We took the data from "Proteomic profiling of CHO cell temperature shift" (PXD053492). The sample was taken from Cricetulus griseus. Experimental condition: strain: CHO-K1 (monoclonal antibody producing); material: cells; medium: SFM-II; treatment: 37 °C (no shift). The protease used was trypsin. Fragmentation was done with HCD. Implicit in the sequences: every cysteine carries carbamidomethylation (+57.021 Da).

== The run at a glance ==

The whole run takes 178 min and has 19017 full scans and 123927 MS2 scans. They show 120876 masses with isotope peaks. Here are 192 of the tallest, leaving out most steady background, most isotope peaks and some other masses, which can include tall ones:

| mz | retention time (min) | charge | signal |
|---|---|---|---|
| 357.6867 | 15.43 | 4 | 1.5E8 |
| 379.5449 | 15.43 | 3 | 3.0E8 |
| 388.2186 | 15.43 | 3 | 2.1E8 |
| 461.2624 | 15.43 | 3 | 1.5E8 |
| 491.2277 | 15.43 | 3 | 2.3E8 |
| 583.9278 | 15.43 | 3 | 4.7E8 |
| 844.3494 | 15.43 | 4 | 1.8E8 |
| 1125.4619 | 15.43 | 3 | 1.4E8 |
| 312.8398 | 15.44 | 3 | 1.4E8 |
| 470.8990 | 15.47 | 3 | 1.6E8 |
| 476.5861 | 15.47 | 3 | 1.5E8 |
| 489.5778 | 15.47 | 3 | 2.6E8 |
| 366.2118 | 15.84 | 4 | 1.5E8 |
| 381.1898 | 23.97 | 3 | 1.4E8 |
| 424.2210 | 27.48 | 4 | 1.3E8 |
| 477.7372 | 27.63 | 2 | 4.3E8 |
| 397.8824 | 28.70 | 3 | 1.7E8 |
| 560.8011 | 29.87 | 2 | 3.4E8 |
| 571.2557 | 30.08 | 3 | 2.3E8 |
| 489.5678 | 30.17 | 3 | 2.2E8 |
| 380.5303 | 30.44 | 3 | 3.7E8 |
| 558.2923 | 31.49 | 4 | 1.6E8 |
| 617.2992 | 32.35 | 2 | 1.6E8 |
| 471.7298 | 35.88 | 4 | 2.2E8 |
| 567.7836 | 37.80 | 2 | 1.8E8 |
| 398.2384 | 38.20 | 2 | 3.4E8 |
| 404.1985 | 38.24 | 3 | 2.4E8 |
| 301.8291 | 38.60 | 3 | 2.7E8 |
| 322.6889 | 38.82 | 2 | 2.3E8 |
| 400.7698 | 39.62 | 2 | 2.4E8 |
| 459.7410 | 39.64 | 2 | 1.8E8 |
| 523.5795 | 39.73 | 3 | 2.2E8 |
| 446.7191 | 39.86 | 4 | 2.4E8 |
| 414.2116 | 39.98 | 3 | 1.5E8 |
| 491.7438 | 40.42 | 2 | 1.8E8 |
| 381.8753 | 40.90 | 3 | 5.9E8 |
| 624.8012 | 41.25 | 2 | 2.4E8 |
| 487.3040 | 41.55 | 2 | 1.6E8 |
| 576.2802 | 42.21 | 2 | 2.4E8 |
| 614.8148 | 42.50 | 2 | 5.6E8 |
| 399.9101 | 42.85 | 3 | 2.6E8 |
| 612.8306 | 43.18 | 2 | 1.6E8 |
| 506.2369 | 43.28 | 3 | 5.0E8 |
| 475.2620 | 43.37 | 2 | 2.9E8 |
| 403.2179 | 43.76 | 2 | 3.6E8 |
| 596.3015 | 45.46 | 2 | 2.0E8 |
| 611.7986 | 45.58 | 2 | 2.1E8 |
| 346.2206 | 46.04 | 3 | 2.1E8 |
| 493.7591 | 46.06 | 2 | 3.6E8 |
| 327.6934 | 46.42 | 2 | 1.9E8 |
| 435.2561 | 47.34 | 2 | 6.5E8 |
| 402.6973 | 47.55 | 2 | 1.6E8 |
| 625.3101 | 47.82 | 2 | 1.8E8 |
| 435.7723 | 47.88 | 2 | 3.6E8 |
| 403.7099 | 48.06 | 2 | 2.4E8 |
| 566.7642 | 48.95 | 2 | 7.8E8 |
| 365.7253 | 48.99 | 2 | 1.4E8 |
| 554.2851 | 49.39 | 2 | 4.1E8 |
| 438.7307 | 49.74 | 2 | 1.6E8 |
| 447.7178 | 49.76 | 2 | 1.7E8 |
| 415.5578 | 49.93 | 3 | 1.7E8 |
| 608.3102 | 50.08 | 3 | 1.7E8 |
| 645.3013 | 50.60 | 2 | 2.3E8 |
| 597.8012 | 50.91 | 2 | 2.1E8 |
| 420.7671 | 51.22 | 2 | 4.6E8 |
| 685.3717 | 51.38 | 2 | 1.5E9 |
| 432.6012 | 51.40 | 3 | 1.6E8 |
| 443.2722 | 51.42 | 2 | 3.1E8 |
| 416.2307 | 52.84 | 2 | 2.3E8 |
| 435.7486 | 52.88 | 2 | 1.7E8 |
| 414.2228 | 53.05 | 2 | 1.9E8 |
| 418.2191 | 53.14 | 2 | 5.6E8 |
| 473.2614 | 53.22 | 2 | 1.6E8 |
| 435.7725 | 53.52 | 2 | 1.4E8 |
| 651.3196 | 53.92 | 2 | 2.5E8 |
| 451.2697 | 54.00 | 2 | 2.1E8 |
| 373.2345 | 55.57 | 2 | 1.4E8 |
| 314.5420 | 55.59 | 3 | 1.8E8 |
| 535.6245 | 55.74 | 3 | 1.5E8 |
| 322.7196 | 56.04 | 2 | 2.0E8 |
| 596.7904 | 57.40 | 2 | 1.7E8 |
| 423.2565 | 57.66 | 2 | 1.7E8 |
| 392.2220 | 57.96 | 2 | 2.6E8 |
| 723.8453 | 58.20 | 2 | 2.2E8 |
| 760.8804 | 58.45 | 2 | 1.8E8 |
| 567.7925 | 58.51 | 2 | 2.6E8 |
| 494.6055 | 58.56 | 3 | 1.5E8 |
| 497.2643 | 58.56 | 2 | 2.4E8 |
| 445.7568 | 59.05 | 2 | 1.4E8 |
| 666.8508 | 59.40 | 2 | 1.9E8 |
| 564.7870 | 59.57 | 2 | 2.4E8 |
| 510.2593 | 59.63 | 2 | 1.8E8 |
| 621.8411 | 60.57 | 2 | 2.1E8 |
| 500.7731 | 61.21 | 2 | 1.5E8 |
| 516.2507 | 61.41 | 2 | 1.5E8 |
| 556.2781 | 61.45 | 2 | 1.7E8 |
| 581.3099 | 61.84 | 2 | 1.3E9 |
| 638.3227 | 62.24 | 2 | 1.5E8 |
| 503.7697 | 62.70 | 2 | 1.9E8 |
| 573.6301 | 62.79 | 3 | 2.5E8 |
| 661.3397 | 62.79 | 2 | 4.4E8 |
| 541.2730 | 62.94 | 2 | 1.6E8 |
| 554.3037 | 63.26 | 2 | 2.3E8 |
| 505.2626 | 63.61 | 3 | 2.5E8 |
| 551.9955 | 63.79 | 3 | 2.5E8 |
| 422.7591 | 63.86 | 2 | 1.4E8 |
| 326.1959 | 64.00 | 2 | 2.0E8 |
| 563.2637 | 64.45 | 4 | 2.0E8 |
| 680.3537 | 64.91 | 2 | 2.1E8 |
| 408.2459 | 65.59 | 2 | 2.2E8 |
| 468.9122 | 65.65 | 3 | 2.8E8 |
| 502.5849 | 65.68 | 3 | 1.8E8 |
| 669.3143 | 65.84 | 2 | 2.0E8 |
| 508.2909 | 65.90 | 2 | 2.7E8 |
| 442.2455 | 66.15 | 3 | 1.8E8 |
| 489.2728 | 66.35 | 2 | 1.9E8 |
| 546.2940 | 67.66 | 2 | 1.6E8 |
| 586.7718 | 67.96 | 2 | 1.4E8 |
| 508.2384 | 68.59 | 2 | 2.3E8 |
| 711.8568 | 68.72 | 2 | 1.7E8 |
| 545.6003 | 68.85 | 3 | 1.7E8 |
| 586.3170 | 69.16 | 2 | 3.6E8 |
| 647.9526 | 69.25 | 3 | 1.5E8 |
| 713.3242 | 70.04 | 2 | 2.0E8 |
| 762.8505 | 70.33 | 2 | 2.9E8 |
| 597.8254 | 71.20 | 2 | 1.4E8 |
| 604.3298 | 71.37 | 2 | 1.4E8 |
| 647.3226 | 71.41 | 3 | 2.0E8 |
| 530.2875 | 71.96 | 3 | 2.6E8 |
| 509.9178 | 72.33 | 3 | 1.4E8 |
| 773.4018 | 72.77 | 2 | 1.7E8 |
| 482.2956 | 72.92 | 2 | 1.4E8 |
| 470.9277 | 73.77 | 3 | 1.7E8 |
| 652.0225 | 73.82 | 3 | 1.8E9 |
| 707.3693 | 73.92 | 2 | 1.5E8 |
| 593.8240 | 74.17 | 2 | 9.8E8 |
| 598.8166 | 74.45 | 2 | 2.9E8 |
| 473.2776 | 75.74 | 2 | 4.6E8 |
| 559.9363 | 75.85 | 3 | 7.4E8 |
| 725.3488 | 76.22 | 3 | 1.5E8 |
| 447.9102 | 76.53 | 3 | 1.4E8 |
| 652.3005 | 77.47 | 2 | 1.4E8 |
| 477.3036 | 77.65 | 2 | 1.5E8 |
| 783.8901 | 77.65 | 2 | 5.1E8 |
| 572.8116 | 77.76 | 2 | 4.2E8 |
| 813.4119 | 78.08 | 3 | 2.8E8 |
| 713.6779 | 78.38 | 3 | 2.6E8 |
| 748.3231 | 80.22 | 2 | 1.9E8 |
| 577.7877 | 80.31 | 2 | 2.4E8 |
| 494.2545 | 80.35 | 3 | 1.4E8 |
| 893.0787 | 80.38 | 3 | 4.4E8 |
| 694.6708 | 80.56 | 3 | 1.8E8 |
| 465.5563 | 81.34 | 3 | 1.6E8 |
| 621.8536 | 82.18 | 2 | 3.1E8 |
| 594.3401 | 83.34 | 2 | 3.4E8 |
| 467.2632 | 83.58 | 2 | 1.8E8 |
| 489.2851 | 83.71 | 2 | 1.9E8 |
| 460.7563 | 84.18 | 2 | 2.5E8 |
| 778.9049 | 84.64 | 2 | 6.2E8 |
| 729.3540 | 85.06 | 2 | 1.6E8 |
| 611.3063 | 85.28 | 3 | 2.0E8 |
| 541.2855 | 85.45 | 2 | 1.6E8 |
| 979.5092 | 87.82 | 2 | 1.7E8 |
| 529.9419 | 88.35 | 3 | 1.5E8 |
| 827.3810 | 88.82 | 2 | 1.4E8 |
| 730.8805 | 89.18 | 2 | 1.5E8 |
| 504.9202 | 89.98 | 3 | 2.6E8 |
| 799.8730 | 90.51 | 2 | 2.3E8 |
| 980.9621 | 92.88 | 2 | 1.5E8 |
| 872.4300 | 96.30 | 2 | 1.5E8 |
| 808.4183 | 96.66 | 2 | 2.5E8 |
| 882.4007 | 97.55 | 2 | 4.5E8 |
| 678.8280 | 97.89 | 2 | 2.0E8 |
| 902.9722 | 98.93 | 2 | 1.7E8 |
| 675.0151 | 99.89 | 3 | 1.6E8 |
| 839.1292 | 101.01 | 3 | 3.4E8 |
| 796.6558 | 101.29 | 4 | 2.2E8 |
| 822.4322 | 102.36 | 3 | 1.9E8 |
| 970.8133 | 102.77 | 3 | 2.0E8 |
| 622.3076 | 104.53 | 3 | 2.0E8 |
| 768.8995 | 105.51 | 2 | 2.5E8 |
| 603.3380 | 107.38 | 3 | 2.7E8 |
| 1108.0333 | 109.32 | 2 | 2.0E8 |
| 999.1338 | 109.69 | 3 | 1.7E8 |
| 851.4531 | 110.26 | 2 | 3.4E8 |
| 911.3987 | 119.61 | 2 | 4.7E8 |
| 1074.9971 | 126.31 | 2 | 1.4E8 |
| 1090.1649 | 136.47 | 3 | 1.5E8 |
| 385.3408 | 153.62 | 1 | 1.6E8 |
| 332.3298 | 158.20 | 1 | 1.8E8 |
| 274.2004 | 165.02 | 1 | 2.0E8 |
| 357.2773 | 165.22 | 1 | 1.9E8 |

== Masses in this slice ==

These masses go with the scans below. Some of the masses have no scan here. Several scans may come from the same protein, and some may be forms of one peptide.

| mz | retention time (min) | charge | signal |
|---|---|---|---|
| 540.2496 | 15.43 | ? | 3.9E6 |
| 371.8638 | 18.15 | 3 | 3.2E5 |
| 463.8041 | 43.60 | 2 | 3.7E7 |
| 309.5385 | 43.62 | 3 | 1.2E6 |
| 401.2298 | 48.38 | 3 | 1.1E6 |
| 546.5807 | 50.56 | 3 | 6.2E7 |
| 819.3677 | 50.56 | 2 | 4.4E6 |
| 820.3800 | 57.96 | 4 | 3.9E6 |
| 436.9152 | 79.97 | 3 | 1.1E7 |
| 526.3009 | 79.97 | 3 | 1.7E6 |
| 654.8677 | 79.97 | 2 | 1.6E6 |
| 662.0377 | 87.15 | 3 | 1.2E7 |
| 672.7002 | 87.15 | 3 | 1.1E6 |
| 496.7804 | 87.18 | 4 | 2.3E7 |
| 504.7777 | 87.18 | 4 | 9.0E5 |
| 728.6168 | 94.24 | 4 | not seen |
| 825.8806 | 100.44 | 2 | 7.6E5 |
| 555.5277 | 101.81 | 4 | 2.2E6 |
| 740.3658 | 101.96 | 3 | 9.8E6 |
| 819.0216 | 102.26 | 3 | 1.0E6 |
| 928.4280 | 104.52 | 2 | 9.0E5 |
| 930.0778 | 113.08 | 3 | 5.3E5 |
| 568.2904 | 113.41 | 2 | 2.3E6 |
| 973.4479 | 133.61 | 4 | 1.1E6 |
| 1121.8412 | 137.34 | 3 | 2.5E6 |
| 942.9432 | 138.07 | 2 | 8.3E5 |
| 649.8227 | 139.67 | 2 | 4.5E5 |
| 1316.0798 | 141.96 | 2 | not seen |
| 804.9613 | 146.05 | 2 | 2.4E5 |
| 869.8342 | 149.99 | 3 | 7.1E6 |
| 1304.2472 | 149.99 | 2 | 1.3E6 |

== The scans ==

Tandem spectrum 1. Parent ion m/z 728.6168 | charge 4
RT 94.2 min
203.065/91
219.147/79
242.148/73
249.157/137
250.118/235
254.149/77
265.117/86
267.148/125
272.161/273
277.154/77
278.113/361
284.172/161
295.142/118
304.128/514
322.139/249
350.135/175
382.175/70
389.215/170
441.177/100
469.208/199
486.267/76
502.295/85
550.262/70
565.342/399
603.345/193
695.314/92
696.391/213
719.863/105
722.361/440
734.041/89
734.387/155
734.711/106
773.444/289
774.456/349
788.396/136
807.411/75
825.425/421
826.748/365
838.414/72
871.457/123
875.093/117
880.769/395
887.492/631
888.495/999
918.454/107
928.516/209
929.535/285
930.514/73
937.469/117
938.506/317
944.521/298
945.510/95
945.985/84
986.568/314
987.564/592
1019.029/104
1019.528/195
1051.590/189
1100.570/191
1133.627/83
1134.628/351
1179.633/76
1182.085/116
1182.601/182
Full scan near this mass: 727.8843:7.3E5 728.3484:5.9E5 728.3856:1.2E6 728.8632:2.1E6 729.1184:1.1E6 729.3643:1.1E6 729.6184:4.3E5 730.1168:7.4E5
Fragment ions: 284.17 y2, 565.34 y5, 696.39 y6, 825.43 y7, 938.51 y8, 1051.59 y9, 1179.63 y10, 1019.03 y17^2, 1100.57 y18^2, 734.04 y18^3, 1182.09 y19^2, 788.40 y19^3, 880.77 y21^3, 918.45 y22^3, 937.47 y23^3, 272.16 b3, 267.15 y2-NH3, 807.41 y7-H2O, 254.15 b3-H2O, 695.31 b6-NH3, 441.18 internal-YNY, 1019.53 y17^2+i
Candidate: TGLYNYYDDEKEKLQILEMPLAHK
ID confidence: 99%
From: Serpin H1 (I79_021710, G3IDD4)
Another precursor seems to contribute: SSFFVNGLTLGGQK, 2+, precursor 727.88. Ions: 322.14 b3, 389.22 y4, 469.21 b4, 502.30 y5, 603.35 y6, 773.44 y8, 887.49 y9, 1133.63 y11

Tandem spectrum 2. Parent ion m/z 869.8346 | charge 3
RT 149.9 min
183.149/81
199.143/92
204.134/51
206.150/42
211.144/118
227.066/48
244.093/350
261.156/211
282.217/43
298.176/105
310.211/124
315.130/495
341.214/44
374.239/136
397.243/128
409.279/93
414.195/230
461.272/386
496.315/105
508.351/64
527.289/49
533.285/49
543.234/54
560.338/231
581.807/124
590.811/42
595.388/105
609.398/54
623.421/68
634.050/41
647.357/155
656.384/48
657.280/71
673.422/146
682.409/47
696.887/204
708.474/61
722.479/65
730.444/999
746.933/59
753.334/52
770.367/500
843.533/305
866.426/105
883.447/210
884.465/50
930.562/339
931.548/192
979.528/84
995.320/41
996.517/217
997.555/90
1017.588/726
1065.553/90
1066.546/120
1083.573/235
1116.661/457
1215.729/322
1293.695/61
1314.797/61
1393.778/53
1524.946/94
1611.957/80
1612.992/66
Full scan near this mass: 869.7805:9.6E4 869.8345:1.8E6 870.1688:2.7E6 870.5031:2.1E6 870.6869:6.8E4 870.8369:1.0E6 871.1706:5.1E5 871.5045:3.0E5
Fragment ions: 204.13 y2, 261.16 y3, 374.24 y4, 461.27 y5, 560.34 y6, 673.42 y7, 730.44 y8, 843.53 y9, 930.56 y10, 1017.59 y11, 1116.66 y12, 1215.73 y13, 1314.80 y14, 1524.95 y16, 1611.96 y17, 244.09 b2, 315.13 b3, 414.20 b4, 543.23 b5, 657.28 b6, 770.37 b7, 883.45 b8, 1083.57 b10, 1293.70 b12, 227.07 b2-NH3, 753.33 b7-NH3, 866.43 b8-NH3, 1065.55 b10-H2O, 1066.55 b10-NH3, 183.15 internal-PL-CO, 199.14 internal-VV, 211.14 internal-PL, 298.18 internal-LSP, 310.21 internal-PLV, 397.24 internal-SPLV, 409.28 internal-PLVV, 508.35 internal-PLVVV
Candidate: DQAVENILLSPLVVVSSLGLVSLGGK
ID confidence: 99%
From: a variant or close relative of Serpin H1 (I79_021710, G3IDD4)

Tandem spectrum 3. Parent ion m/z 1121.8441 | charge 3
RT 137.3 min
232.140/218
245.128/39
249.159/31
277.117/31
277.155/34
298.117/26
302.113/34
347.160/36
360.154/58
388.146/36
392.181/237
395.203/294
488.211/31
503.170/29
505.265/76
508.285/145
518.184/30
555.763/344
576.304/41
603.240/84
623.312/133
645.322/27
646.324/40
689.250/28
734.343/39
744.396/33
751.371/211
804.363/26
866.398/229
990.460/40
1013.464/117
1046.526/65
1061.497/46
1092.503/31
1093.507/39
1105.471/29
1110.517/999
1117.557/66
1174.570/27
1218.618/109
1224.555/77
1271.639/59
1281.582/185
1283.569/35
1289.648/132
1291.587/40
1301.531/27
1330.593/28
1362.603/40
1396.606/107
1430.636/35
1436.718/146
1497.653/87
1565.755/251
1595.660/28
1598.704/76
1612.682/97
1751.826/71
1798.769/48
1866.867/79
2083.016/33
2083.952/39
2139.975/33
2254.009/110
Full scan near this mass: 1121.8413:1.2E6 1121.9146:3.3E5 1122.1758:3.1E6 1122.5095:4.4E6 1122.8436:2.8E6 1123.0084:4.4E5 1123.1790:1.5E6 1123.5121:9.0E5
Fragment ions: 232.14 y2, 395.20 y3, 508.29 y4, 623.31 y5, 751.37 y6, 866.40 y7, 1013.46 y8, 1110.52 y9, 555.76 y9^2, 1224.56 y10, 1281.58 y11, 1396.61 y12, 1497.65 y13, 1612.68 y14, 1798.77 y15, 392.18 b3, 505.27 b4, 576.30 b5, 1046.53 b9, 1117.56 b10, 1218.62 b11, 1289.65 b12, 645.32 b12^2, 1436.72 b13, 1565.76 b14, 1751.83 b15, 1866.87 b16, 2139.98 b19, 2254.01 b20, 734.34 y6-NH3, 1092.50 y9-H2O, 1595.66 y14-NH3, 744.40 b7-H2O, 1271.64 b12-H2O, 1362.60 b24-NH3^2, 245.13 internal-PF, 249.16 internal-LY-CO, 277.12 internal-FE, 277.16 internal-LY, 302.11 internal-WD, 360.15 internal-PFD, 388.15 internal-TDGN, 488.21 internal-PFDQ, 518.18 internal-WDTD, 603.24 internal-PFDQD, 1093.51 y9-H2O+i
Candidate: DLYLASVFHATAFEWDTDGNPFDQDIYGR
ID confidence: 99%
From: Serpin H1 (I79_021710, G3IDD4)

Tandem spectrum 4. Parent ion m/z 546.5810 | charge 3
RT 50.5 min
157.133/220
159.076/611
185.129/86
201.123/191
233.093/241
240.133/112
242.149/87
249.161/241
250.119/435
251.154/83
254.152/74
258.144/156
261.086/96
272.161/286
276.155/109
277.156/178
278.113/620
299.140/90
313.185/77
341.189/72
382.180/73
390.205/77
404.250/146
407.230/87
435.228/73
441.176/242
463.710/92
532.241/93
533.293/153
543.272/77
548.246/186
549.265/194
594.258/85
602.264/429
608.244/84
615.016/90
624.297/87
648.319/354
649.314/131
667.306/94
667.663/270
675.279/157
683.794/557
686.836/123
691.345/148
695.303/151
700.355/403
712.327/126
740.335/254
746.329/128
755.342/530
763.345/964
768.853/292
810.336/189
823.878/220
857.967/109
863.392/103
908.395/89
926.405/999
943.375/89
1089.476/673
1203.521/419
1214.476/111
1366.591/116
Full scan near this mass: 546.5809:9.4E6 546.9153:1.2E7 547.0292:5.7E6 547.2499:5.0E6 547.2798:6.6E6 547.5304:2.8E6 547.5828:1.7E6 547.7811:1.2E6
Against scan 1, this peptide measures about 1273.72 Da lighter. Shared peaks include that scan's b3. Shifted by that mass, divided by the ion's charge: that scan's y17^2 to 382.18 (y6^2 here), y18^2 to 463.71 (y7^2 here).
Fragment ions: 276.16 y2, 404.25 y3, 533.29 y4, 648.32 y5, 763.35 y6, 382.18 y6^2, 926.41 y7, 463.71 y7^2, 1089.48 y8, 1203.52 y9, 602.26 y9^2, 1366.59 y10, 683.79 y10^2, 740.34 y11^2, 768.85 y12^2, 159.08 b2, 272.16 b3, 435.23 b4, 549.27 b5, 712.33 b6, 746.33 b12^2, 258.14 y2-H2O, 908.40 y7-H2O, 675.28 y10-NH3^2, 254.15 b3-H2O, 532.24 b5-NH3, 695.30 b6-NH3, 407.23 a4, 249.16 internal-LY-CO, 250.12 internal-YN-CO, 277.16 internal-LY, 278.11 internal-YN, 441.18 internal-YNY
Candidate: TGLYNYYDDEKEK
ID confidence: 99%
From: Serpin H1 (I79_021710, G3IDD4)

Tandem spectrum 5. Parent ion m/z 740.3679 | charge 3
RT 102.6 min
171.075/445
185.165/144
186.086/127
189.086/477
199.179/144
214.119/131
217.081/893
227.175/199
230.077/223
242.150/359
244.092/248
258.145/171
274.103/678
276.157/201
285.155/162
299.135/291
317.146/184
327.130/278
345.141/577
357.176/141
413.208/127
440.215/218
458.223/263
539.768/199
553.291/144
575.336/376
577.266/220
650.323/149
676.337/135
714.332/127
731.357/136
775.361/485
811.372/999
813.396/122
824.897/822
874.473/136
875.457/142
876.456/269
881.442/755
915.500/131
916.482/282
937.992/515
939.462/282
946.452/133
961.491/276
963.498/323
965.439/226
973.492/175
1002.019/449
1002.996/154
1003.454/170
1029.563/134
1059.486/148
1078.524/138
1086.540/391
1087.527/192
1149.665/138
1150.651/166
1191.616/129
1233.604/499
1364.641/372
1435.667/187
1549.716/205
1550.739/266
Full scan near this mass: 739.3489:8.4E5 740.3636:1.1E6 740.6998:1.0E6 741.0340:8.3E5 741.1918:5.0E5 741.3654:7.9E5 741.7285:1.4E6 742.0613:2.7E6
Fragment ions: 276.16 y2, 577.27 y4, 714.33 y5, 811.37 y6, 939.46 y7, 1086.54 y8, 1233.60 y9, 1364.64 y10, 1435.67 y11, 1549.72 y12, 775.36 y12^2, 824.90 y13^2, 881.44 y14^2, 937.99 y15^2, 973.49 y16^2, 1002.02 y17^2, 217.08 b2, 274.10 b3, 345.14 b4, 458.22 b5, 258.15 y2-H2O, 327.13 b4-H2O, 440.22 b5-H2O, 553.29 b6-H2O, 813.40 b15-NH3^2, 189.09 a2, 317.15 a4, 186.09 internal-NA, 199.18 internal-LL-CO, 214.12 internal-VN, 227.18 internal-LL, 242.15 internal-GAL, 244.09 internal-DGA, 285.16 internal-VNA, 357.18 internal-DGAL
Candidate: TDGALLVNAMFFKPHWDEK
ID confidence: 99%
From: Serpin H1 (I79_021710, G3IDD4)

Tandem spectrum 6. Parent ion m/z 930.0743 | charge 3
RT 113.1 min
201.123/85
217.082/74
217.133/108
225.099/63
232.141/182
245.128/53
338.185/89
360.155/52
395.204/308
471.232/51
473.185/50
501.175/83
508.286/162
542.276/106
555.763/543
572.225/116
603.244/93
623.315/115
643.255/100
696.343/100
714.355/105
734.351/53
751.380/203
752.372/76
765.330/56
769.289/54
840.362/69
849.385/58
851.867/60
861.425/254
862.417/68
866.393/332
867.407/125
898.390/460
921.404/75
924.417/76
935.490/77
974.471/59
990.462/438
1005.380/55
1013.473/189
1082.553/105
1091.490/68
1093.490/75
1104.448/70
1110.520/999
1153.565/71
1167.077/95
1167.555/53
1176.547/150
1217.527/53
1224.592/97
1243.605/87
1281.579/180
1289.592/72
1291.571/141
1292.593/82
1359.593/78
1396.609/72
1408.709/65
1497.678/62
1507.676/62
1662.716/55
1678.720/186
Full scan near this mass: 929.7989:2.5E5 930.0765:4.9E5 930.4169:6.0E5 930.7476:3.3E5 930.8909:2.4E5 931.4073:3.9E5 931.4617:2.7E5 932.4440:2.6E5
Compared with scan 3, the neutral mass is about 575.31 Da lighter. Recurring here: that scan's y6, y7, y8, y9, y9^2, y11, y12 and y13. Shifted by that mass: scan 3's b12 to 714.36 (b7 here), b13 to 861.43 (b8 here), b14 to 990.46 (b9 here), b16 to 1291.57 (b11 here), b20 to 1678.72 (b15 here).
Fragment ions: 232.14 y2, 395.20 y3, 508.29 y4, 623.32 y5, 751.38 y6, 866.39 y7, 1013.47 y8, 1110.52 y9, 555.76 y9^2, 1281.58 y11, 1396.61 y12, 1497.68 y13, 471.23 b4, 542.28 b5, 714.36 b7, 861.43 b8, 990.46 b9, 1176.55 b10, 1291.57 b11, 1678.72 b15, 734.35 y6-NH3, 849.39 y7-NH3, 1093.49 y9-NH3, 696.34 b7-H2O, 924.42 precursor-NH3^3, 217.08 internal-DT, 217.13 internal-PF-CO, 245.13 internal-PF, 360.16 internal-PFD, 603.24 internal-PFDQD
Candidate: SVFHATAFEWDTDGNPFDQDIYGR
ID confidence: 99%
From: Serpin H1 (I79_021710, G3IDD4)

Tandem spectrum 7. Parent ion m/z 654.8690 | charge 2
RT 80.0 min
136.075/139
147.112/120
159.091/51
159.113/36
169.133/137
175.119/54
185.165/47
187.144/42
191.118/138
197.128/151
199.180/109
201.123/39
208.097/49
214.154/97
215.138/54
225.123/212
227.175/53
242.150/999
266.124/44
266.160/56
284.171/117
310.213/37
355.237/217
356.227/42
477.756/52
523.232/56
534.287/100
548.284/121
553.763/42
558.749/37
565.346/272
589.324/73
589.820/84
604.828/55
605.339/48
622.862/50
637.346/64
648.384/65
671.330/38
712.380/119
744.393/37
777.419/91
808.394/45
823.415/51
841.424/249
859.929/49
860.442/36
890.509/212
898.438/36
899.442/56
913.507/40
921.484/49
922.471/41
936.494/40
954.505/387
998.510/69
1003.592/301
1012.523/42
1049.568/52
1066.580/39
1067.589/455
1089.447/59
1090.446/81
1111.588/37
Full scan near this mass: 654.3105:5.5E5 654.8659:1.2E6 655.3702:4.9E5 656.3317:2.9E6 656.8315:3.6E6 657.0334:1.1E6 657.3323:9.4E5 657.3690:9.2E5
Fragment ions: 147.11 y1, 284.17 y2, 565.35 y5, 712.38 y6, 841.42 y7, 954.51 y8, 477.76 y8^2, 1067.59 y9, 242.15 b2, 355.24 b3, 744.39 b6, 266.16 y2-H2O, 648.38 y6-CH4SO, 777.42 y7-CH4SO, 823.42 y7-H2O, 890.51 y8-CH4SO, 936.49 y8-H2O, 1003.59 y9-CH4SO, 589.32 y10-H2O^2, 589.82 y10-NH3^2, 225.12 b2-NH3, 214.15 a2, 199.18 internal-IL-CO, 227.18 internal-IL
Candidate: LQILEM(ox)PLAHK
ID confidence: 99%
From: Serpin H1 (I79_021710, G3IDD4)

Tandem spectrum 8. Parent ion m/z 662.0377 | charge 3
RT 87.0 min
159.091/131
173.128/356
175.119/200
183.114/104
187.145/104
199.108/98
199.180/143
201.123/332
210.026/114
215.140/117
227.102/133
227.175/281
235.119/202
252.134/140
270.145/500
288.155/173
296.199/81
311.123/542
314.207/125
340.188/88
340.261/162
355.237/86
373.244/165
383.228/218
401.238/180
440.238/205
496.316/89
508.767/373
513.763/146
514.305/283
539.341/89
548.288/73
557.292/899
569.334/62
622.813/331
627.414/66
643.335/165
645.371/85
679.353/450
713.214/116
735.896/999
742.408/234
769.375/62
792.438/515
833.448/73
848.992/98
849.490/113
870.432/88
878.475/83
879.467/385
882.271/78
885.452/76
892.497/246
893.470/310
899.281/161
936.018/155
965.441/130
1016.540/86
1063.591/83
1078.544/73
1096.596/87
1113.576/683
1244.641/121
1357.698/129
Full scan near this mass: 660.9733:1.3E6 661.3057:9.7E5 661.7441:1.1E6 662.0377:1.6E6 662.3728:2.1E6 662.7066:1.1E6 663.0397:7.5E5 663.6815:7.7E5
Fragment ions: 175.12 y1, 643.34 y5, 742.41 y6, 879.47 y7, 440.24 y7^2, 508.77 y8^2, 1113.58 y9, 557.29 y9^2, 622.81 y10^2, 1357.70 y11, 679.35 y11^2, 792.44 y13^2, 892.50 y15^2, 936.02 y16^2, 201.12 b2, 288.16 b3, 401.24 b4, 627.41 b6, 548.29 y9-H2O^2, 183.11 b2-H2O, 270.15 b3-H2O, 383.23 b4-H2O, 496.32 b5-H2O, 173.13 a2, 373.24 a4, 199.11 internal-EP-CO, 199.18 internal-LI-CO, 227.10 internal-EP, 227.18 internal-LI, 235.12 internal-PH, 296.20 internal-SLI-H2O, 314.21 internal-SLI, 340.19 internal-EPL, 340.26 internal-LII
Candidate: LSSLIILMPHHVEPLER
ID confidence: 99%
From: Serpin H1 (I79_021710, G3IDD4)

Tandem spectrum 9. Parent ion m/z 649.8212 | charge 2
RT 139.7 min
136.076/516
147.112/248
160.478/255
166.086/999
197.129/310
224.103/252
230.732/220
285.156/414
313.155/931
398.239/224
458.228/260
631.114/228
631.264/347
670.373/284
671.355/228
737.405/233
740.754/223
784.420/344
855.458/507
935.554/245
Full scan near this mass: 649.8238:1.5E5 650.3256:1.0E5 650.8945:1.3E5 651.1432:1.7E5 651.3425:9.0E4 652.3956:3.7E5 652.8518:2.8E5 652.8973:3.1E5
Compared with scan 5, the neutral mass is about 920.45 Da lighter. Shared peaks include scan 5's b5. Shifted by that mass: scan 5's y8 to 166.09 (y1 here), y9 to 313.16 (y2 here).
Fragment ions: 166.09 y1, 313.16 y2, 458.23 b5, 670.37 b7, 784.42 b8, 855.46 b9, 285.16 internal-VNA, 398.24 internal-LVNA
Candidate: TDGALLVNAMFF
ID confidence: 99%
From: Serpin H1 (I79_021710, G3IDD4)

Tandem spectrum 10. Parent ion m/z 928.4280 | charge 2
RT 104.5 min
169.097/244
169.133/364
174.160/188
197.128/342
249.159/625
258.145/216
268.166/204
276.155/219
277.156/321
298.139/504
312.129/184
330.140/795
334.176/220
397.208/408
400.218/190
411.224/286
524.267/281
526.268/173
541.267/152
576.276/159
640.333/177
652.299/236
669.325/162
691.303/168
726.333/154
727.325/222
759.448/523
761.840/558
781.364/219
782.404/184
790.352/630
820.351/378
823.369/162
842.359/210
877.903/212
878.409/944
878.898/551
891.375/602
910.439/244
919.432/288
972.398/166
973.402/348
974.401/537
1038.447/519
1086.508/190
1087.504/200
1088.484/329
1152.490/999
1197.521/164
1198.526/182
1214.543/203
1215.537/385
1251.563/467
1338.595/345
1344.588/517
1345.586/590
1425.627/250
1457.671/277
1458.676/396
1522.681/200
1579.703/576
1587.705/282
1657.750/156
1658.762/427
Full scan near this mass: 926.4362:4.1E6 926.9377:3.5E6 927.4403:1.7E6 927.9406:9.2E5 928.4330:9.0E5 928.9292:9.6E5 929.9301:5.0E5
Fragment ions: 330.14 y3, 576.28 y5, 691.30 y6, 820.35 y7, 891.38 y8, 1038.45 y9, 1152.49 y10, 1251.56 y11, 1338.60 y12, 1425.63 y13, 1522.68 y14, 761.84 y14^2, 1579.70 y15, 790.35 y15^2, 277.16 b2, 334.18 b3, 312.13 y3-H2O, 249.16 a2, 919.43 precursor-H2O^2
Candidate: LYGPSSVNFAEDFVHSS
ID confidence: 99%
From: Serpin H1 (I79_021710, G3IDD4)

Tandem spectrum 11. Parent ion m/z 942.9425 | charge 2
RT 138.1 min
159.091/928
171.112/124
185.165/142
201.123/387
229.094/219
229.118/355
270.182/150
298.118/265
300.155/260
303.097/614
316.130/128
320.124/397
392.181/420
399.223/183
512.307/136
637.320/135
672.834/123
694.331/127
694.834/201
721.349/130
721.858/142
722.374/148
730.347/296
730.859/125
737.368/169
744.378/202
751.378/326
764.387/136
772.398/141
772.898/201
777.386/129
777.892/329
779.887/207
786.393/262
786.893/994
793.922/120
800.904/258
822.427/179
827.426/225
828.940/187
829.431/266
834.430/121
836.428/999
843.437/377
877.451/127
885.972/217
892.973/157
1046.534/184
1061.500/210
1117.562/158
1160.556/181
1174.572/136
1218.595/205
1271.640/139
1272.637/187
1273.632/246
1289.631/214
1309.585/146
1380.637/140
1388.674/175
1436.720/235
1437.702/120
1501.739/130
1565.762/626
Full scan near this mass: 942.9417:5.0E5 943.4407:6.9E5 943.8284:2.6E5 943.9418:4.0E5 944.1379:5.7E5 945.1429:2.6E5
Compared with scan 3, this peptide measures about 1478.64 Da lighter. Recurring here: scan 3's b3, b9, b10, b13 and b14. Moved by the same mass: that scan's y15 to 320.12 (y2 here).
Fragment ions: 320.12 y2, 1309.59 y11, 229.12 b2, 392.18 b3, 1046.53 b9, 1117.56 b10, 1436.72 b13, 1565.76 b14, 1271.64 b12-H2O, 201.12 a2, 159.09 imm. W, 1272.64 b12-H2O+i, 1273.63 b12-H2O+2i
Candidate: DLYLASVFHATAFEWD
ID confidence: 99%
From: Serpin H1 (I79_021710, G3IDD4)

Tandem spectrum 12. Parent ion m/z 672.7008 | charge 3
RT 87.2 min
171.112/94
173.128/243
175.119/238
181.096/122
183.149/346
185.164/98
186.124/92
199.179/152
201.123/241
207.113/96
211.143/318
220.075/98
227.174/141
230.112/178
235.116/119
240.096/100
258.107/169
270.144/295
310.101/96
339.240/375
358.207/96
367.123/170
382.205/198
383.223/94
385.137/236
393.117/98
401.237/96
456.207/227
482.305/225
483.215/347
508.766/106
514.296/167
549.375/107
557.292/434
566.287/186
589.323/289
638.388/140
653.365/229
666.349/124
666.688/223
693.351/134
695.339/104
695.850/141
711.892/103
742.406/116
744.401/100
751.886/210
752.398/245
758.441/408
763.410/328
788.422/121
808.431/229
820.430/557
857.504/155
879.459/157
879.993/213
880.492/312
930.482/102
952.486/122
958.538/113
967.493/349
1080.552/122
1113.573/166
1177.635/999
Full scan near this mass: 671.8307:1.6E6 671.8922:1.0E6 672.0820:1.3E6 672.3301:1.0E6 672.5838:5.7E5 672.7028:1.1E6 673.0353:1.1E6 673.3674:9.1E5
Compared with scan 8, the neutral mass is about 31.99 Da heavier. Recurring here: scan 8's b2, b4, y1, y6, y7, y8^2, y9 and y9^2. Moved by the same mass, divided by the ion's charge: that scan's y11^2 to 695.34, y13^2 to 808.43.
Fragment ions: 175.12 y1, 514.30 y4, 742.41 y6, 879.46 y7, 508.77 y8^2, 1113.57 y9, 557.29 y9^2, 695.34 y11^2, 751.89 y12^2, 808.43 y13^2, 201.12 b2, 401.24 b4, 270.14 b3-H2O, 383.22 b4-H2O, 173.13 a2, 666.69 precursor-H2O^3
Candidate: LSSLIILM(diox)PHHVEPLER
ID confidence: 90%
From: Serpin H1 (I79_021710, G3IDD4)

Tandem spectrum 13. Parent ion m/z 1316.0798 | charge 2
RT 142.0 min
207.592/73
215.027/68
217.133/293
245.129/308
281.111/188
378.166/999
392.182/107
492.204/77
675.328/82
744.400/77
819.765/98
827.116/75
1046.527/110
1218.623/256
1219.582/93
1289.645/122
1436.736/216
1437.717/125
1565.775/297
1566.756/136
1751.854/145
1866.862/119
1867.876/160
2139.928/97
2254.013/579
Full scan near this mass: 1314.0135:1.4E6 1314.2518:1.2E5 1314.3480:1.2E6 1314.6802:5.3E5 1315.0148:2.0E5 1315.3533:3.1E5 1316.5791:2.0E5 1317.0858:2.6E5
Relative to scan 3, the neutral mass is about 732.37 Da lighter. The peaks in common include scan 3's b9, b11, b12, b13, b14, b15, b16 and b20.
Fragment ions: 281.11 y2, 378.17 y3, 492.20 y4, 392.18 b3, 1046.53 b9, 1218.62 b11, 1289.65 b12, 1436.74 b13, 1565.78 b14, 1751.85 b15, 1866.86 b16, 2139.93 b19, 2254.01 b20, 744.40 b7-H2O, 217.13 internal-PF-CO, 245.13 internal-PF, 1867.88 b16+i
Candidate: DLYLASVFHATAFEWDTDGNPFD
ID confidence: 99%
From: Serpin H1 (I79_021710, G3IDD4)

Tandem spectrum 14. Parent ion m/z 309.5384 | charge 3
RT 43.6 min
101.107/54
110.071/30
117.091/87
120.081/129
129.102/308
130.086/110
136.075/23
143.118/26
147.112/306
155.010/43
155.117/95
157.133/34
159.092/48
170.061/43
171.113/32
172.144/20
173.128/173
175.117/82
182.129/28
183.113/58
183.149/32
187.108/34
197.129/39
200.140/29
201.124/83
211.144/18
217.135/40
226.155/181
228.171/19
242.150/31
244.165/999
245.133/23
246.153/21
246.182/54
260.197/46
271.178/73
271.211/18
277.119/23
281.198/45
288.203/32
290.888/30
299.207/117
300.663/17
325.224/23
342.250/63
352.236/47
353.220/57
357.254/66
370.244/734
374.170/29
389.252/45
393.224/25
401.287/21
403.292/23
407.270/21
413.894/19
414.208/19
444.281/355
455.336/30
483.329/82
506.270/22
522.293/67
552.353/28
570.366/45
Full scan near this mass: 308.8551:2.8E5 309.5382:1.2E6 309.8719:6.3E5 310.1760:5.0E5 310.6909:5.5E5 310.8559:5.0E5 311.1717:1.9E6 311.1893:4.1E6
Fragment ions: 147.11 y1, 244.17 y2, 444.28 y4, 200.14 b2, 299.21 b3, 370.24 b4, 483.33 b5, 570.37 b6, 129.10 y1-H2O, 130.09 y1-NH3, 226.16 y2-H2O, 182.13 b2-H2O, 183.11 b2-NH3, 281.20 b3-H2O, 352.24 b4-H2O, 353.22 b4-NH3, 552.35 b6-H2O, 101.11 a1, 172.14 a2, 271.21 a3, 342.25 a4, 455.34 a5, 143.12 internal-AV-CO, 171.11 internal-AV, 173.13 internal-IS-CO, 183.15 internal-LP-CO, 201.12 internal-IS, 211.14 internal-LP, 242.15 internal-AVA
Candidate: KAVAISLPK
ID confidence: 99%
From: Serpin H1 (I79_021710, G3IDD4)

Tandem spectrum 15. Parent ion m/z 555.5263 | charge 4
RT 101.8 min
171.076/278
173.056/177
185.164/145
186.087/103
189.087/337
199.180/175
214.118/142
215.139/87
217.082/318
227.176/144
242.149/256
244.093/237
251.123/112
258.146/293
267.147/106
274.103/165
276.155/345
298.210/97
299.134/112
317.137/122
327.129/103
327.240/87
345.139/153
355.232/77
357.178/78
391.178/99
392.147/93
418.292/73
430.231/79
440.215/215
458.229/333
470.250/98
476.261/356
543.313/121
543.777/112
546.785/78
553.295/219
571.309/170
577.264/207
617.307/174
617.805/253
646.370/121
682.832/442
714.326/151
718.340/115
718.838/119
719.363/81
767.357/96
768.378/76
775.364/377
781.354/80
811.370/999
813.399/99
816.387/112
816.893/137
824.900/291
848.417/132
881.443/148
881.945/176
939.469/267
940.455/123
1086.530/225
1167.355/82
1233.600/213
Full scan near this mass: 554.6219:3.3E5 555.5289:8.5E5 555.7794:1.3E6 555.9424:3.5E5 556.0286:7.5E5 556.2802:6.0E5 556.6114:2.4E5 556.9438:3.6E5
The same neutral mass as scan 5, in a different charge state. Recurring here: that scan's y5, y6, y7, y8, y9, y12^2, y13^2 and y14^2.
Fragment ions: 276.16 y2, 391.18 y3, 577.26 y4, 714.33 y5, 811.37 y6, 939.47 y7, 1086.53 y8, 543.78 y8^2, 1233.60 y9, 617.31 y9^2, 682.83 y10^2, 718.34 y11^2, 775.36 y12^2, 824.90 y13^2, 881.44 y14^2, 217.08 b2, 274.10 b3, 345.14 b4, 458.23 b5, 571.31 b6, 258.15 y2-H2O, 816.39 y13-NH3^2, 327.13 b4-H2O, 440.22 b5-H2O, 553.30 b6-H2O, 813.40 b15-NH3^2, 189.09 a2, 430.23 a5, 543.31 a6, 173.06 internal-DG, 186.09 internal-NA, 199.18 internal-LL-CO, 214.12 internal-VN, 227.18 internal-LL, 242.15 internal-GAL, 244.09 internal-DGA, 298.21 internal-ALL, 355.23 internal-GALL, 357.18 internal-DGAL, 617.81 y9^2+i, 718.84 y11^2+i, 816.89 y13-NH3^2+i, 881.95 y14^2+i
Candidate: TDGALLVNAMFFKPHWDEK
ID confidence: 99%
From: Serpin H1 (I79_021710, G3IDD4)

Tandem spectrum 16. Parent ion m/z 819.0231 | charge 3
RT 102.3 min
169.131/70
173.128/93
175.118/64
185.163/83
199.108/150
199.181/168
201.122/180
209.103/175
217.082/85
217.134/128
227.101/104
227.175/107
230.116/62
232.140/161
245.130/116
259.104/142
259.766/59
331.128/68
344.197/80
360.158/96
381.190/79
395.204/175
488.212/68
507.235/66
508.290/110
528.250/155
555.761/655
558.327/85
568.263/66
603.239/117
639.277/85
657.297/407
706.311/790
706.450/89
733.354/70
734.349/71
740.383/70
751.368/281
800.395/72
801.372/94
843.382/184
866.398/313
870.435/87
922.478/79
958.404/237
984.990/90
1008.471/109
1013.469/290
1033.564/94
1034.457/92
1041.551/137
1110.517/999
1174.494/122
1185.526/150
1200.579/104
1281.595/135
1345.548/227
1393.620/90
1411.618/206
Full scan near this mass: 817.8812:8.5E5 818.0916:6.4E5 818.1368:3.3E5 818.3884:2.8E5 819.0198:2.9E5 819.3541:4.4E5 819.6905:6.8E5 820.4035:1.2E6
Compared with scan 6, this peptide measures about 333.15 Da lighter. Shared peaks include that scan's y3, y4, y6, y7, y8, y9, y9^2 and y11. Moved by the same mass: scan 6's b9 to 657.30 (b6 here), b10 to 843.38 (b7 here), b11 to 958.40 (b8 here), b15 to 1345.55 (b12 here).
Fragment ions: 175.12 y1, 232.14 y2, 395.20 y3, 508.29 y4, 751.37 y6, 866.40 y7, 1013.47 y8, 507.24 y8^2, 1110.52 y9, 555.76 y9^2, 1281.60 y11, 209.10 b2, 381.19 b4, 528.25 b5, 657.30 b6, 843.38 b7, 958.40 b8, 1174.49 b10, 1345.55 b12, 733.35 y6-H2O, 734.35 y6-NH3, 639.28 b6-H2O, 217.08 internal-DT, 217.13 internal-PF-CO, 245.13 internal-PF, 360.16 internal-PFD, 488.21 internal-PFDQ, 603.24 internal-PFDQD
Candidate: HATAFEWDTDGNPFDQDIYGR
ID confidence: 99%
From: Serpin H1 (I79_021710, G3IDD4)

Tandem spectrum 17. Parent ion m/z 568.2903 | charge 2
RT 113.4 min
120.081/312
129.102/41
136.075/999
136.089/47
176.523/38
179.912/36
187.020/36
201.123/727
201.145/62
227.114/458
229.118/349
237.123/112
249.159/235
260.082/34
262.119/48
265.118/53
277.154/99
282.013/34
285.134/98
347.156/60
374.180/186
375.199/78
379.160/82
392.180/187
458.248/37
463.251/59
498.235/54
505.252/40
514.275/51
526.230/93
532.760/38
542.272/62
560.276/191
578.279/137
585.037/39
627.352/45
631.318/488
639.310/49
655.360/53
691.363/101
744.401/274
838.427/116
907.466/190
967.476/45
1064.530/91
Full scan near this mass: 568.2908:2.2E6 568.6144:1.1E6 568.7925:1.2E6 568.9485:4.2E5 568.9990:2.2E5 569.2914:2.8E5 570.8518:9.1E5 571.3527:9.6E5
Relative to scan 11, the neutral mass is about 749.30 Da lighter. Shared peaks include that scan's b2 and b3. Shifted by that mass: scan 11's y11 to 560.28 (y5 here).
Fragment ions: 227.11 y2, 374.18 y3, 560.28 y5, 631.32 y6, 744.40 y7, 907.47 y8, 229.12 b2, 392.18 b3, 542.27 y5-H2O, 201.12 a2, 249.16 internal-LY-CO, 277.15 internal-LY, 285.13 internal-FH, 120.08 imm. F, 136.08 imm. Y
Candidate: DLYLASVFHA
ID confidence: 99%
From: Serpin H1 (I79_021710, G3IDD4)

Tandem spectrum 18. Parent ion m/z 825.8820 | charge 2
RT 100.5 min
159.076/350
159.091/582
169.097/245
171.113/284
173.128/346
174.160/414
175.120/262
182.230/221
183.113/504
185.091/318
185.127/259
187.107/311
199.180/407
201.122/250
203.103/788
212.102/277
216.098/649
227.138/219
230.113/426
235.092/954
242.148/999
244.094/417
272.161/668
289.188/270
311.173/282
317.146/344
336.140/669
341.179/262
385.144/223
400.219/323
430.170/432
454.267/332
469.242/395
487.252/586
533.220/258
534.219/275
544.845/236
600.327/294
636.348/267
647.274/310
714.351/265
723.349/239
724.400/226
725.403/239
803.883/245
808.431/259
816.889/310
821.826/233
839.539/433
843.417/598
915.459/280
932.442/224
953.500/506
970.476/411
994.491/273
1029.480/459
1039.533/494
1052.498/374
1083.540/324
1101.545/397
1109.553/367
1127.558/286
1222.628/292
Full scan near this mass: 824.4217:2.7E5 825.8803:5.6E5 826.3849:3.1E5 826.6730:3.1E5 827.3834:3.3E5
Fragment ions: 235.09 y2, 336.14 y3, 159.08 b2, 272.16 b3, 400.22 b4, 487.25 b5, 600.33 b6, 843.42 b8, 1029.48 b9, 533.22 y5-H2O, 469.24 b5-H2O, 816.89 precursor-H2O^2, 317.15 internal-SQT, 430.17 internal-NEW, 159.09 imm. W
Candidate: SALQSINEWASQTTD
ID confidence: 99%
From: Serpin H1 (I79_021710, G3IDD4)

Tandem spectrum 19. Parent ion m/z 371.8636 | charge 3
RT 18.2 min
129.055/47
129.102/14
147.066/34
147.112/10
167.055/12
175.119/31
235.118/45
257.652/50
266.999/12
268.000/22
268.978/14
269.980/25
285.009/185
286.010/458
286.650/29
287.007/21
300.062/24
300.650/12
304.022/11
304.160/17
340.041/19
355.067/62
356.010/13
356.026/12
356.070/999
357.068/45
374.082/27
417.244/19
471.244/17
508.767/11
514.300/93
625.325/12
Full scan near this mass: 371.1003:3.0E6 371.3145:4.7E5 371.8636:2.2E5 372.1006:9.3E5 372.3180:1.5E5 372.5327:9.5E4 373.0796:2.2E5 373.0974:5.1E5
Against scan 12, this peptide measures about 902.51 Da lighter. Shared peaks include that scan's y1, y4 and y8^2.
Fragment ions: 175.12 y1, 304.16 y2, 417.24 y3, 514.30 y4, 257.65 y4^2, 508.77 y8^2, 235.12 b2, 471.24 b4, 300.65 b5^2, 625.33 y5-H2O
Candidate: PHHVEPLER
ID confidence: 90%
From: Serpin H1 (I79_021710, G3IDD4)

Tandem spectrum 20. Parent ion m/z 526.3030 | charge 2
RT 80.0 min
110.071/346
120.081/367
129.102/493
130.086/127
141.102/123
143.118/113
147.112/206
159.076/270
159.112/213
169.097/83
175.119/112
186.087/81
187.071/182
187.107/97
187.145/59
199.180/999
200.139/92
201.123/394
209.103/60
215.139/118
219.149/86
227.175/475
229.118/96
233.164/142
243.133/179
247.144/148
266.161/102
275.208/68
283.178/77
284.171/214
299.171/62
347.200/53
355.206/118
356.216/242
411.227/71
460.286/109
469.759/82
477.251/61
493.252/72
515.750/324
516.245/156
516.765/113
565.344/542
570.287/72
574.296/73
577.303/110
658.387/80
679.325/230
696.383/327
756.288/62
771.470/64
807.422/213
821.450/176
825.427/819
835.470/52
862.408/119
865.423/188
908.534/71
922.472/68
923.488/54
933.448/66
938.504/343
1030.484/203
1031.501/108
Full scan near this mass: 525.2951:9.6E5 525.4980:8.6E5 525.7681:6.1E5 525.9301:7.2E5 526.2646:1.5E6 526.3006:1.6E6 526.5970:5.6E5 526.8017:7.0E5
Against scan 1, this peptide measures about 1859.85 Da lighter. The peaks in common include that scan's y2, y5, y6, y7 and y8.
Fragment ions: 147.11 y1, 284.17 y2, 355.21 y3, 565.34 y5, 283.18 y5^2, 696.38 y6, 825.43 y7, 938.50 y8, 469.76 y8^2, 227.18 b2, 356.22 b3, 129.10 y1-H2O, 130.09 y1-NH3, 266.16 y2-H2O, 807.42 y7-H2O, 199.18 a2, 209.10 internal-AH, 215.14 internal-LE-CO, 243.13 internal-LE, 110.07 imm. H
Candidate: ILEMPLAHK
ID confidence: 99%
From: Serpin H1 (I79_021710, G3IDD4)

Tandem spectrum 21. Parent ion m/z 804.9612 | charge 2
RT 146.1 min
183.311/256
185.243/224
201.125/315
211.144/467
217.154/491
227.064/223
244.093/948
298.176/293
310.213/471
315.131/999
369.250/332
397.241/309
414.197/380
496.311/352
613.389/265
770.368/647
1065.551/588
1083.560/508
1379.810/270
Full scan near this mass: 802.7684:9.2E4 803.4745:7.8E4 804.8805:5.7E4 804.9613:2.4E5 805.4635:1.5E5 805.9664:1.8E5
Relative to scan 2, the neutral mass is about 998.57 Da lighter. Shared peaks include scan 2's b2, b3, b4, b7 and b10. Shifted by that mass: that scan's y13 to 217.15 (y2 here), y17 to 613.39 (y6 here).
Fragment ions: 217.15 y2, 613.39 y6, 244.09 b2, 315.13 b3, 414.20 b4, 770.37 b7, 1083.56 b10, 227.06 b2-NH3, 1065.55 b10-H2O, 201.13 internal-LS, 211.14 internal-PL, 298.18 internal-LSP, 310.21 internal-PLV, 397.24 internal-SPLV
Candidate: DQAVENILLSPLVVV
ID confidence: 99%
From: a variant or close relative of Serpin H1 (I79_021710, G3IDD4)

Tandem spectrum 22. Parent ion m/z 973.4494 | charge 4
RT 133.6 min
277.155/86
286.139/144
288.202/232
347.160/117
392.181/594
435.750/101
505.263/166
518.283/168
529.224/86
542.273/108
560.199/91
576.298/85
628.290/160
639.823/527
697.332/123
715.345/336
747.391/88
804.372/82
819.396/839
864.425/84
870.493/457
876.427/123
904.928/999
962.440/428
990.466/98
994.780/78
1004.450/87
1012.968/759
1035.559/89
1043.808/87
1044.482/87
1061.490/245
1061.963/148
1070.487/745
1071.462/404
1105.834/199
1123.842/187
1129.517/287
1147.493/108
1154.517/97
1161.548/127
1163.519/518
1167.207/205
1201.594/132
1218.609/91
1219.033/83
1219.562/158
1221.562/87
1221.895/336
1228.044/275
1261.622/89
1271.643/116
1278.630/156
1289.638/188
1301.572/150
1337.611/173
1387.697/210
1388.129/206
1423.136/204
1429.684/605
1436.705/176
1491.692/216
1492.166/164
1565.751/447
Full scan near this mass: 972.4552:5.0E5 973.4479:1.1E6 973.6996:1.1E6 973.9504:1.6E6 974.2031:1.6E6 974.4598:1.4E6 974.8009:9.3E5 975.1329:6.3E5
Against scan 3, this peptide measures about 527.26 Da heavier. Recurring here: scan 3's b3, b4, b5, b11, b12, b13 and b14. Moved by the same mass, divided by the ion's charge: that scan's y4 to 1035.56 (y8 here), y6 to 1278.63 (y10 here), y9^2 to 819.40 (y13^2 here).
Fragment ions: 288.20 y2, 1035.56 y8, 518.28 y8^2, 1278.63 y10, 639.82 y10^2, 697.33 y11^2, 819.40 y13^2, 904.93 y15^2, 962.44 y16^2, 1012.97 y17^2, 1163.52 y19^2, 1228.04 y20^2, 1301.57 y21^2, 1423.14 y24^2, 994.78 y25^3, 1043.81 y26^3, 1105.83 y28^3, 1129.52 y29^3, 1167.21 y30^3, 1221.56 y31^3, 392.18 b3, 505.26 b4, 576.30 b5, 1218.61 b11, 1289.64 b12, 1436.71 b13, 1565.75 b14, 876.43 b15^2, 1070.49 b19^2, 1261.62 y10-NH3, 1004.45 y17-NH3^2, 1061.96 y18-NH3^2, 1154.52 y19-H2O^2, 1219.03 y20-H2O^2, 1271.64 b12-H2O, 1061.49 b19-H2O^2, 277.16 internal-LY, 1221.90 y31^3+i
Candidate: DLYLASVFHATAFEWDTDGNPFDQDIYGREELR
ID confidence: 99%
From: Serpin H1 (I79_021710, G3IDD4)

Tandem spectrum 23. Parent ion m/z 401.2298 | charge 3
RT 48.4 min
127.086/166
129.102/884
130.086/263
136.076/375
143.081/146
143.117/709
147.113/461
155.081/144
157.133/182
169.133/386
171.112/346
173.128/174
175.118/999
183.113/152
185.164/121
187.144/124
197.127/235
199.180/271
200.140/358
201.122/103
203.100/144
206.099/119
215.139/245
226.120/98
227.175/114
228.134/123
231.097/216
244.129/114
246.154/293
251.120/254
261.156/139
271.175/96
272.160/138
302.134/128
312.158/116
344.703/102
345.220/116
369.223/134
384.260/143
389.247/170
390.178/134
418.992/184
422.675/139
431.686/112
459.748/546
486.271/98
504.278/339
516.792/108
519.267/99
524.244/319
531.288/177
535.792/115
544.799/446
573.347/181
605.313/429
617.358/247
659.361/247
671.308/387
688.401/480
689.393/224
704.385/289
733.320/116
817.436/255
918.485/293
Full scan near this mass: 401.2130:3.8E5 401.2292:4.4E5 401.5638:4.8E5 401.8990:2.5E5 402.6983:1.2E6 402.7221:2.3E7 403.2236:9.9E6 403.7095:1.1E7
Fragment ions: 147.11 y1, 261.16 y2, 389.25 y3, 504.28 y4, 617.36 y5, 688.40 y6, 344.70 y6^2, 817.44 y7, 918.49 y8, 459.75 y8^2, 544.80 y10^2, 171.11 b2, 129.10 y1-H2O, 130.09 y1-NH3, 244.13 y2-NH3, 486.27 y4-H2O, 535.79 y10-H2O^2, 143.12 a2, 272.16 internal-GLT, 302.13 internal-TEA
Candidate: LGLTEAIDKNK
ID confidence: 99%
From: Serpin H1 (I79_021710, G3IDD4)

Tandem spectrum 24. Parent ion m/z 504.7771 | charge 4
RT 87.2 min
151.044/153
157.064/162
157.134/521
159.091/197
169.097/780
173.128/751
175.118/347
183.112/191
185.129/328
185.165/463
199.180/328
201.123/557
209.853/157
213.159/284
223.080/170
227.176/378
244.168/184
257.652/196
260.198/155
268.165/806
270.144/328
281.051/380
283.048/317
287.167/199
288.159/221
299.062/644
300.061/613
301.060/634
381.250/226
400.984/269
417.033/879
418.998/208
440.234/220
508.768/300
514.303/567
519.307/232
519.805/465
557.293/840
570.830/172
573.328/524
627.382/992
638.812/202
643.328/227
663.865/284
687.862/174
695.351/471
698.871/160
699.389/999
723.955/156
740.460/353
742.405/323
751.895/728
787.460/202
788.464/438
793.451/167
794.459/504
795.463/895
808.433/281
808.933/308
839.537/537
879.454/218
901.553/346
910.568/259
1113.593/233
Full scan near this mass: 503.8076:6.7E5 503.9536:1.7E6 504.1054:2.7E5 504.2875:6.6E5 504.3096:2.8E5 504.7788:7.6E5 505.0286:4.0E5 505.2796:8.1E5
Same neutral mass as scan 12, at another charge and at about the same time. The peaks in common include scan 12's y4, y6, y7, y8^2, y9, y9^2, y11^2 and y13^2.
Fragment ions: 175.12 y1, 514.30 y4, 257.65 y4^2, 742.41 y6, 879.45 y7, 440.23 y7^2, 508.77 y8^2, 1113.59 y9, 557.29 y9^2, 638.81 y10^2, 695.35 y11^2, 808.43 y13^2, 201.12 b2, 288.16 b3, 751.90 b13^2, 183.11 b2-H2O, 270.14 b3-H2O, 173.13 a2, 808.93 y13^2+i
Candidate: LSSLIILM(diox)PHHVEPLER
ID confidence: 90%
From: Serpin H1 (I79_021710, G3IDD4)

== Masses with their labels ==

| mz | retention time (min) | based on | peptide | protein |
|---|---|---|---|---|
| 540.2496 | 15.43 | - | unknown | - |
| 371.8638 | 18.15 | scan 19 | PHHVEPLER | Serpin H1 (G3IDD4) |
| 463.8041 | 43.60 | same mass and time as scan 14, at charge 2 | KAVAISLPK | Serpin H1 (G3IDD4) |
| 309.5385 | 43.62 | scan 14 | KAVAISLPK | Serpin H1 (G3IDD4) |
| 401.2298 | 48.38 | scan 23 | LGLTEAIDKNK | Serpin H1 (G3IDD4) |
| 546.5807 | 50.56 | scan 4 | TGLYNYYDDEKEK | Serpin H1 (G3IDD4) |
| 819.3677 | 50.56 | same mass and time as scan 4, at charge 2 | TGLYNYYDDEKEK | Serpin H1 (G3IDD4) |
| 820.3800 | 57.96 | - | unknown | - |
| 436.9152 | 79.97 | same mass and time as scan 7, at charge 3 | LQILEM(ox)PLAHK | Serpin H1 (G3IDD4) |
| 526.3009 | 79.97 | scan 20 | ILEMPLAHK | Serpin H1 (G3IDD4) |
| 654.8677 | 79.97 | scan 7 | LQILEM(ox)PLAHK | Serpin H1 (G3IDD4) |
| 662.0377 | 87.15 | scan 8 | LSSLIILMPHHVEPLER | Serpin H1 (G3IDD4) |
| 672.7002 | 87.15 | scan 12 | LSSLIILM(diox)PHHVEPLER | Serpin H1 (G3IDD4) |
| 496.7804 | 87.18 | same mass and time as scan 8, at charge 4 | LSSLIILMPHHVEPLER | Serpin H1 (G3IDD4) |
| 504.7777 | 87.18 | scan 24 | LSSLIILM(diox)PHHVEPLER | Serpin H1 (G3IDD4) |
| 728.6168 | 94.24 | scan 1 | TGLYNYYDDEKEKLQILEMPLAHK | Serpin H1 (G3IDD4) |
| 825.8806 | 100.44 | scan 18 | SALQSINEWASQTTD | Serpin H1 (G3IDD4) |
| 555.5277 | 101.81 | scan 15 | TDGALLVNAMFFKPHWDEK | Serpin H1 (G3IDD4) |
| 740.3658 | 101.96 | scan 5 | TDGALLVNAMFFKPHWDEK | Serpin H1 (G3IDD4) |
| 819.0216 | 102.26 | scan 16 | HATAFEWDTDGNPFDQDIYGR | Serpin H1 (G3IDD4) |
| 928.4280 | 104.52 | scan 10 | LYGPSSVNFAEDFVHSS | Serpin H1 (G3IDD4) |
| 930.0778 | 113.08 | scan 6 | SVFHATAFEWDTDGNPFDQDIYGR | Serpin H1 (G3IDD4) |
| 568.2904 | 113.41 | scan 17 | DLYLASVFHA | Serpin H1 (G3IDD4) |
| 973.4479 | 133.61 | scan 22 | DLYLASVFHATAFEWDTDGNPFDQDIYGREELR | Serpin H1 (G3IDD4) |
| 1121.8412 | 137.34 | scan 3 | DLYLASVFHATAFEWDTDGNPFDQDIYGR | Serpin H1 (G3IDD4) |
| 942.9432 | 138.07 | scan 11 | DLYLASVFHATAFEWD | Serpin H1 (G3IDD4) |
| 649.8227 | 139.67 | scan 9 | TDGALLVNAMFF | Serpin H1 (G3IDD4) |
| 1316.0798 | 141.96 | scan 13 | DLYLASVFHATAFEWDTDGNPFD | Serpin H1 (G3IDD4) |
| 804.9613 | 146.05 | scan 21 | DQAVENILLSPLVVV | a variant or close relative of Serpin H1 (G3IDD4) |
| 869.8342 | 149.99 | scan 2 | DQAVENILLSPLVVVSSLGLVSLGGK | a variant or close relative of Serpin H1 (G3IDD4) |
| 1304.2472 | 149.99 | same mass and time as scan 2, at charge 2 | DQAVENILLSPLVVVSSLGLVSLGGK | a variant or close relative of Serpin H1 (G3IDD4) |

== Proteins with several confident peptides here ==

- Scans 1, 2, 3, 4, 5, 6, 7, 8, 9, 10, 11, 12, 13, 14, 15, 16, 17, 18, 19, 20, 21, 22, 23 and 24: 21 peptides of Serpin H1 (I79_021710, G3IDD4) or of its close relatives.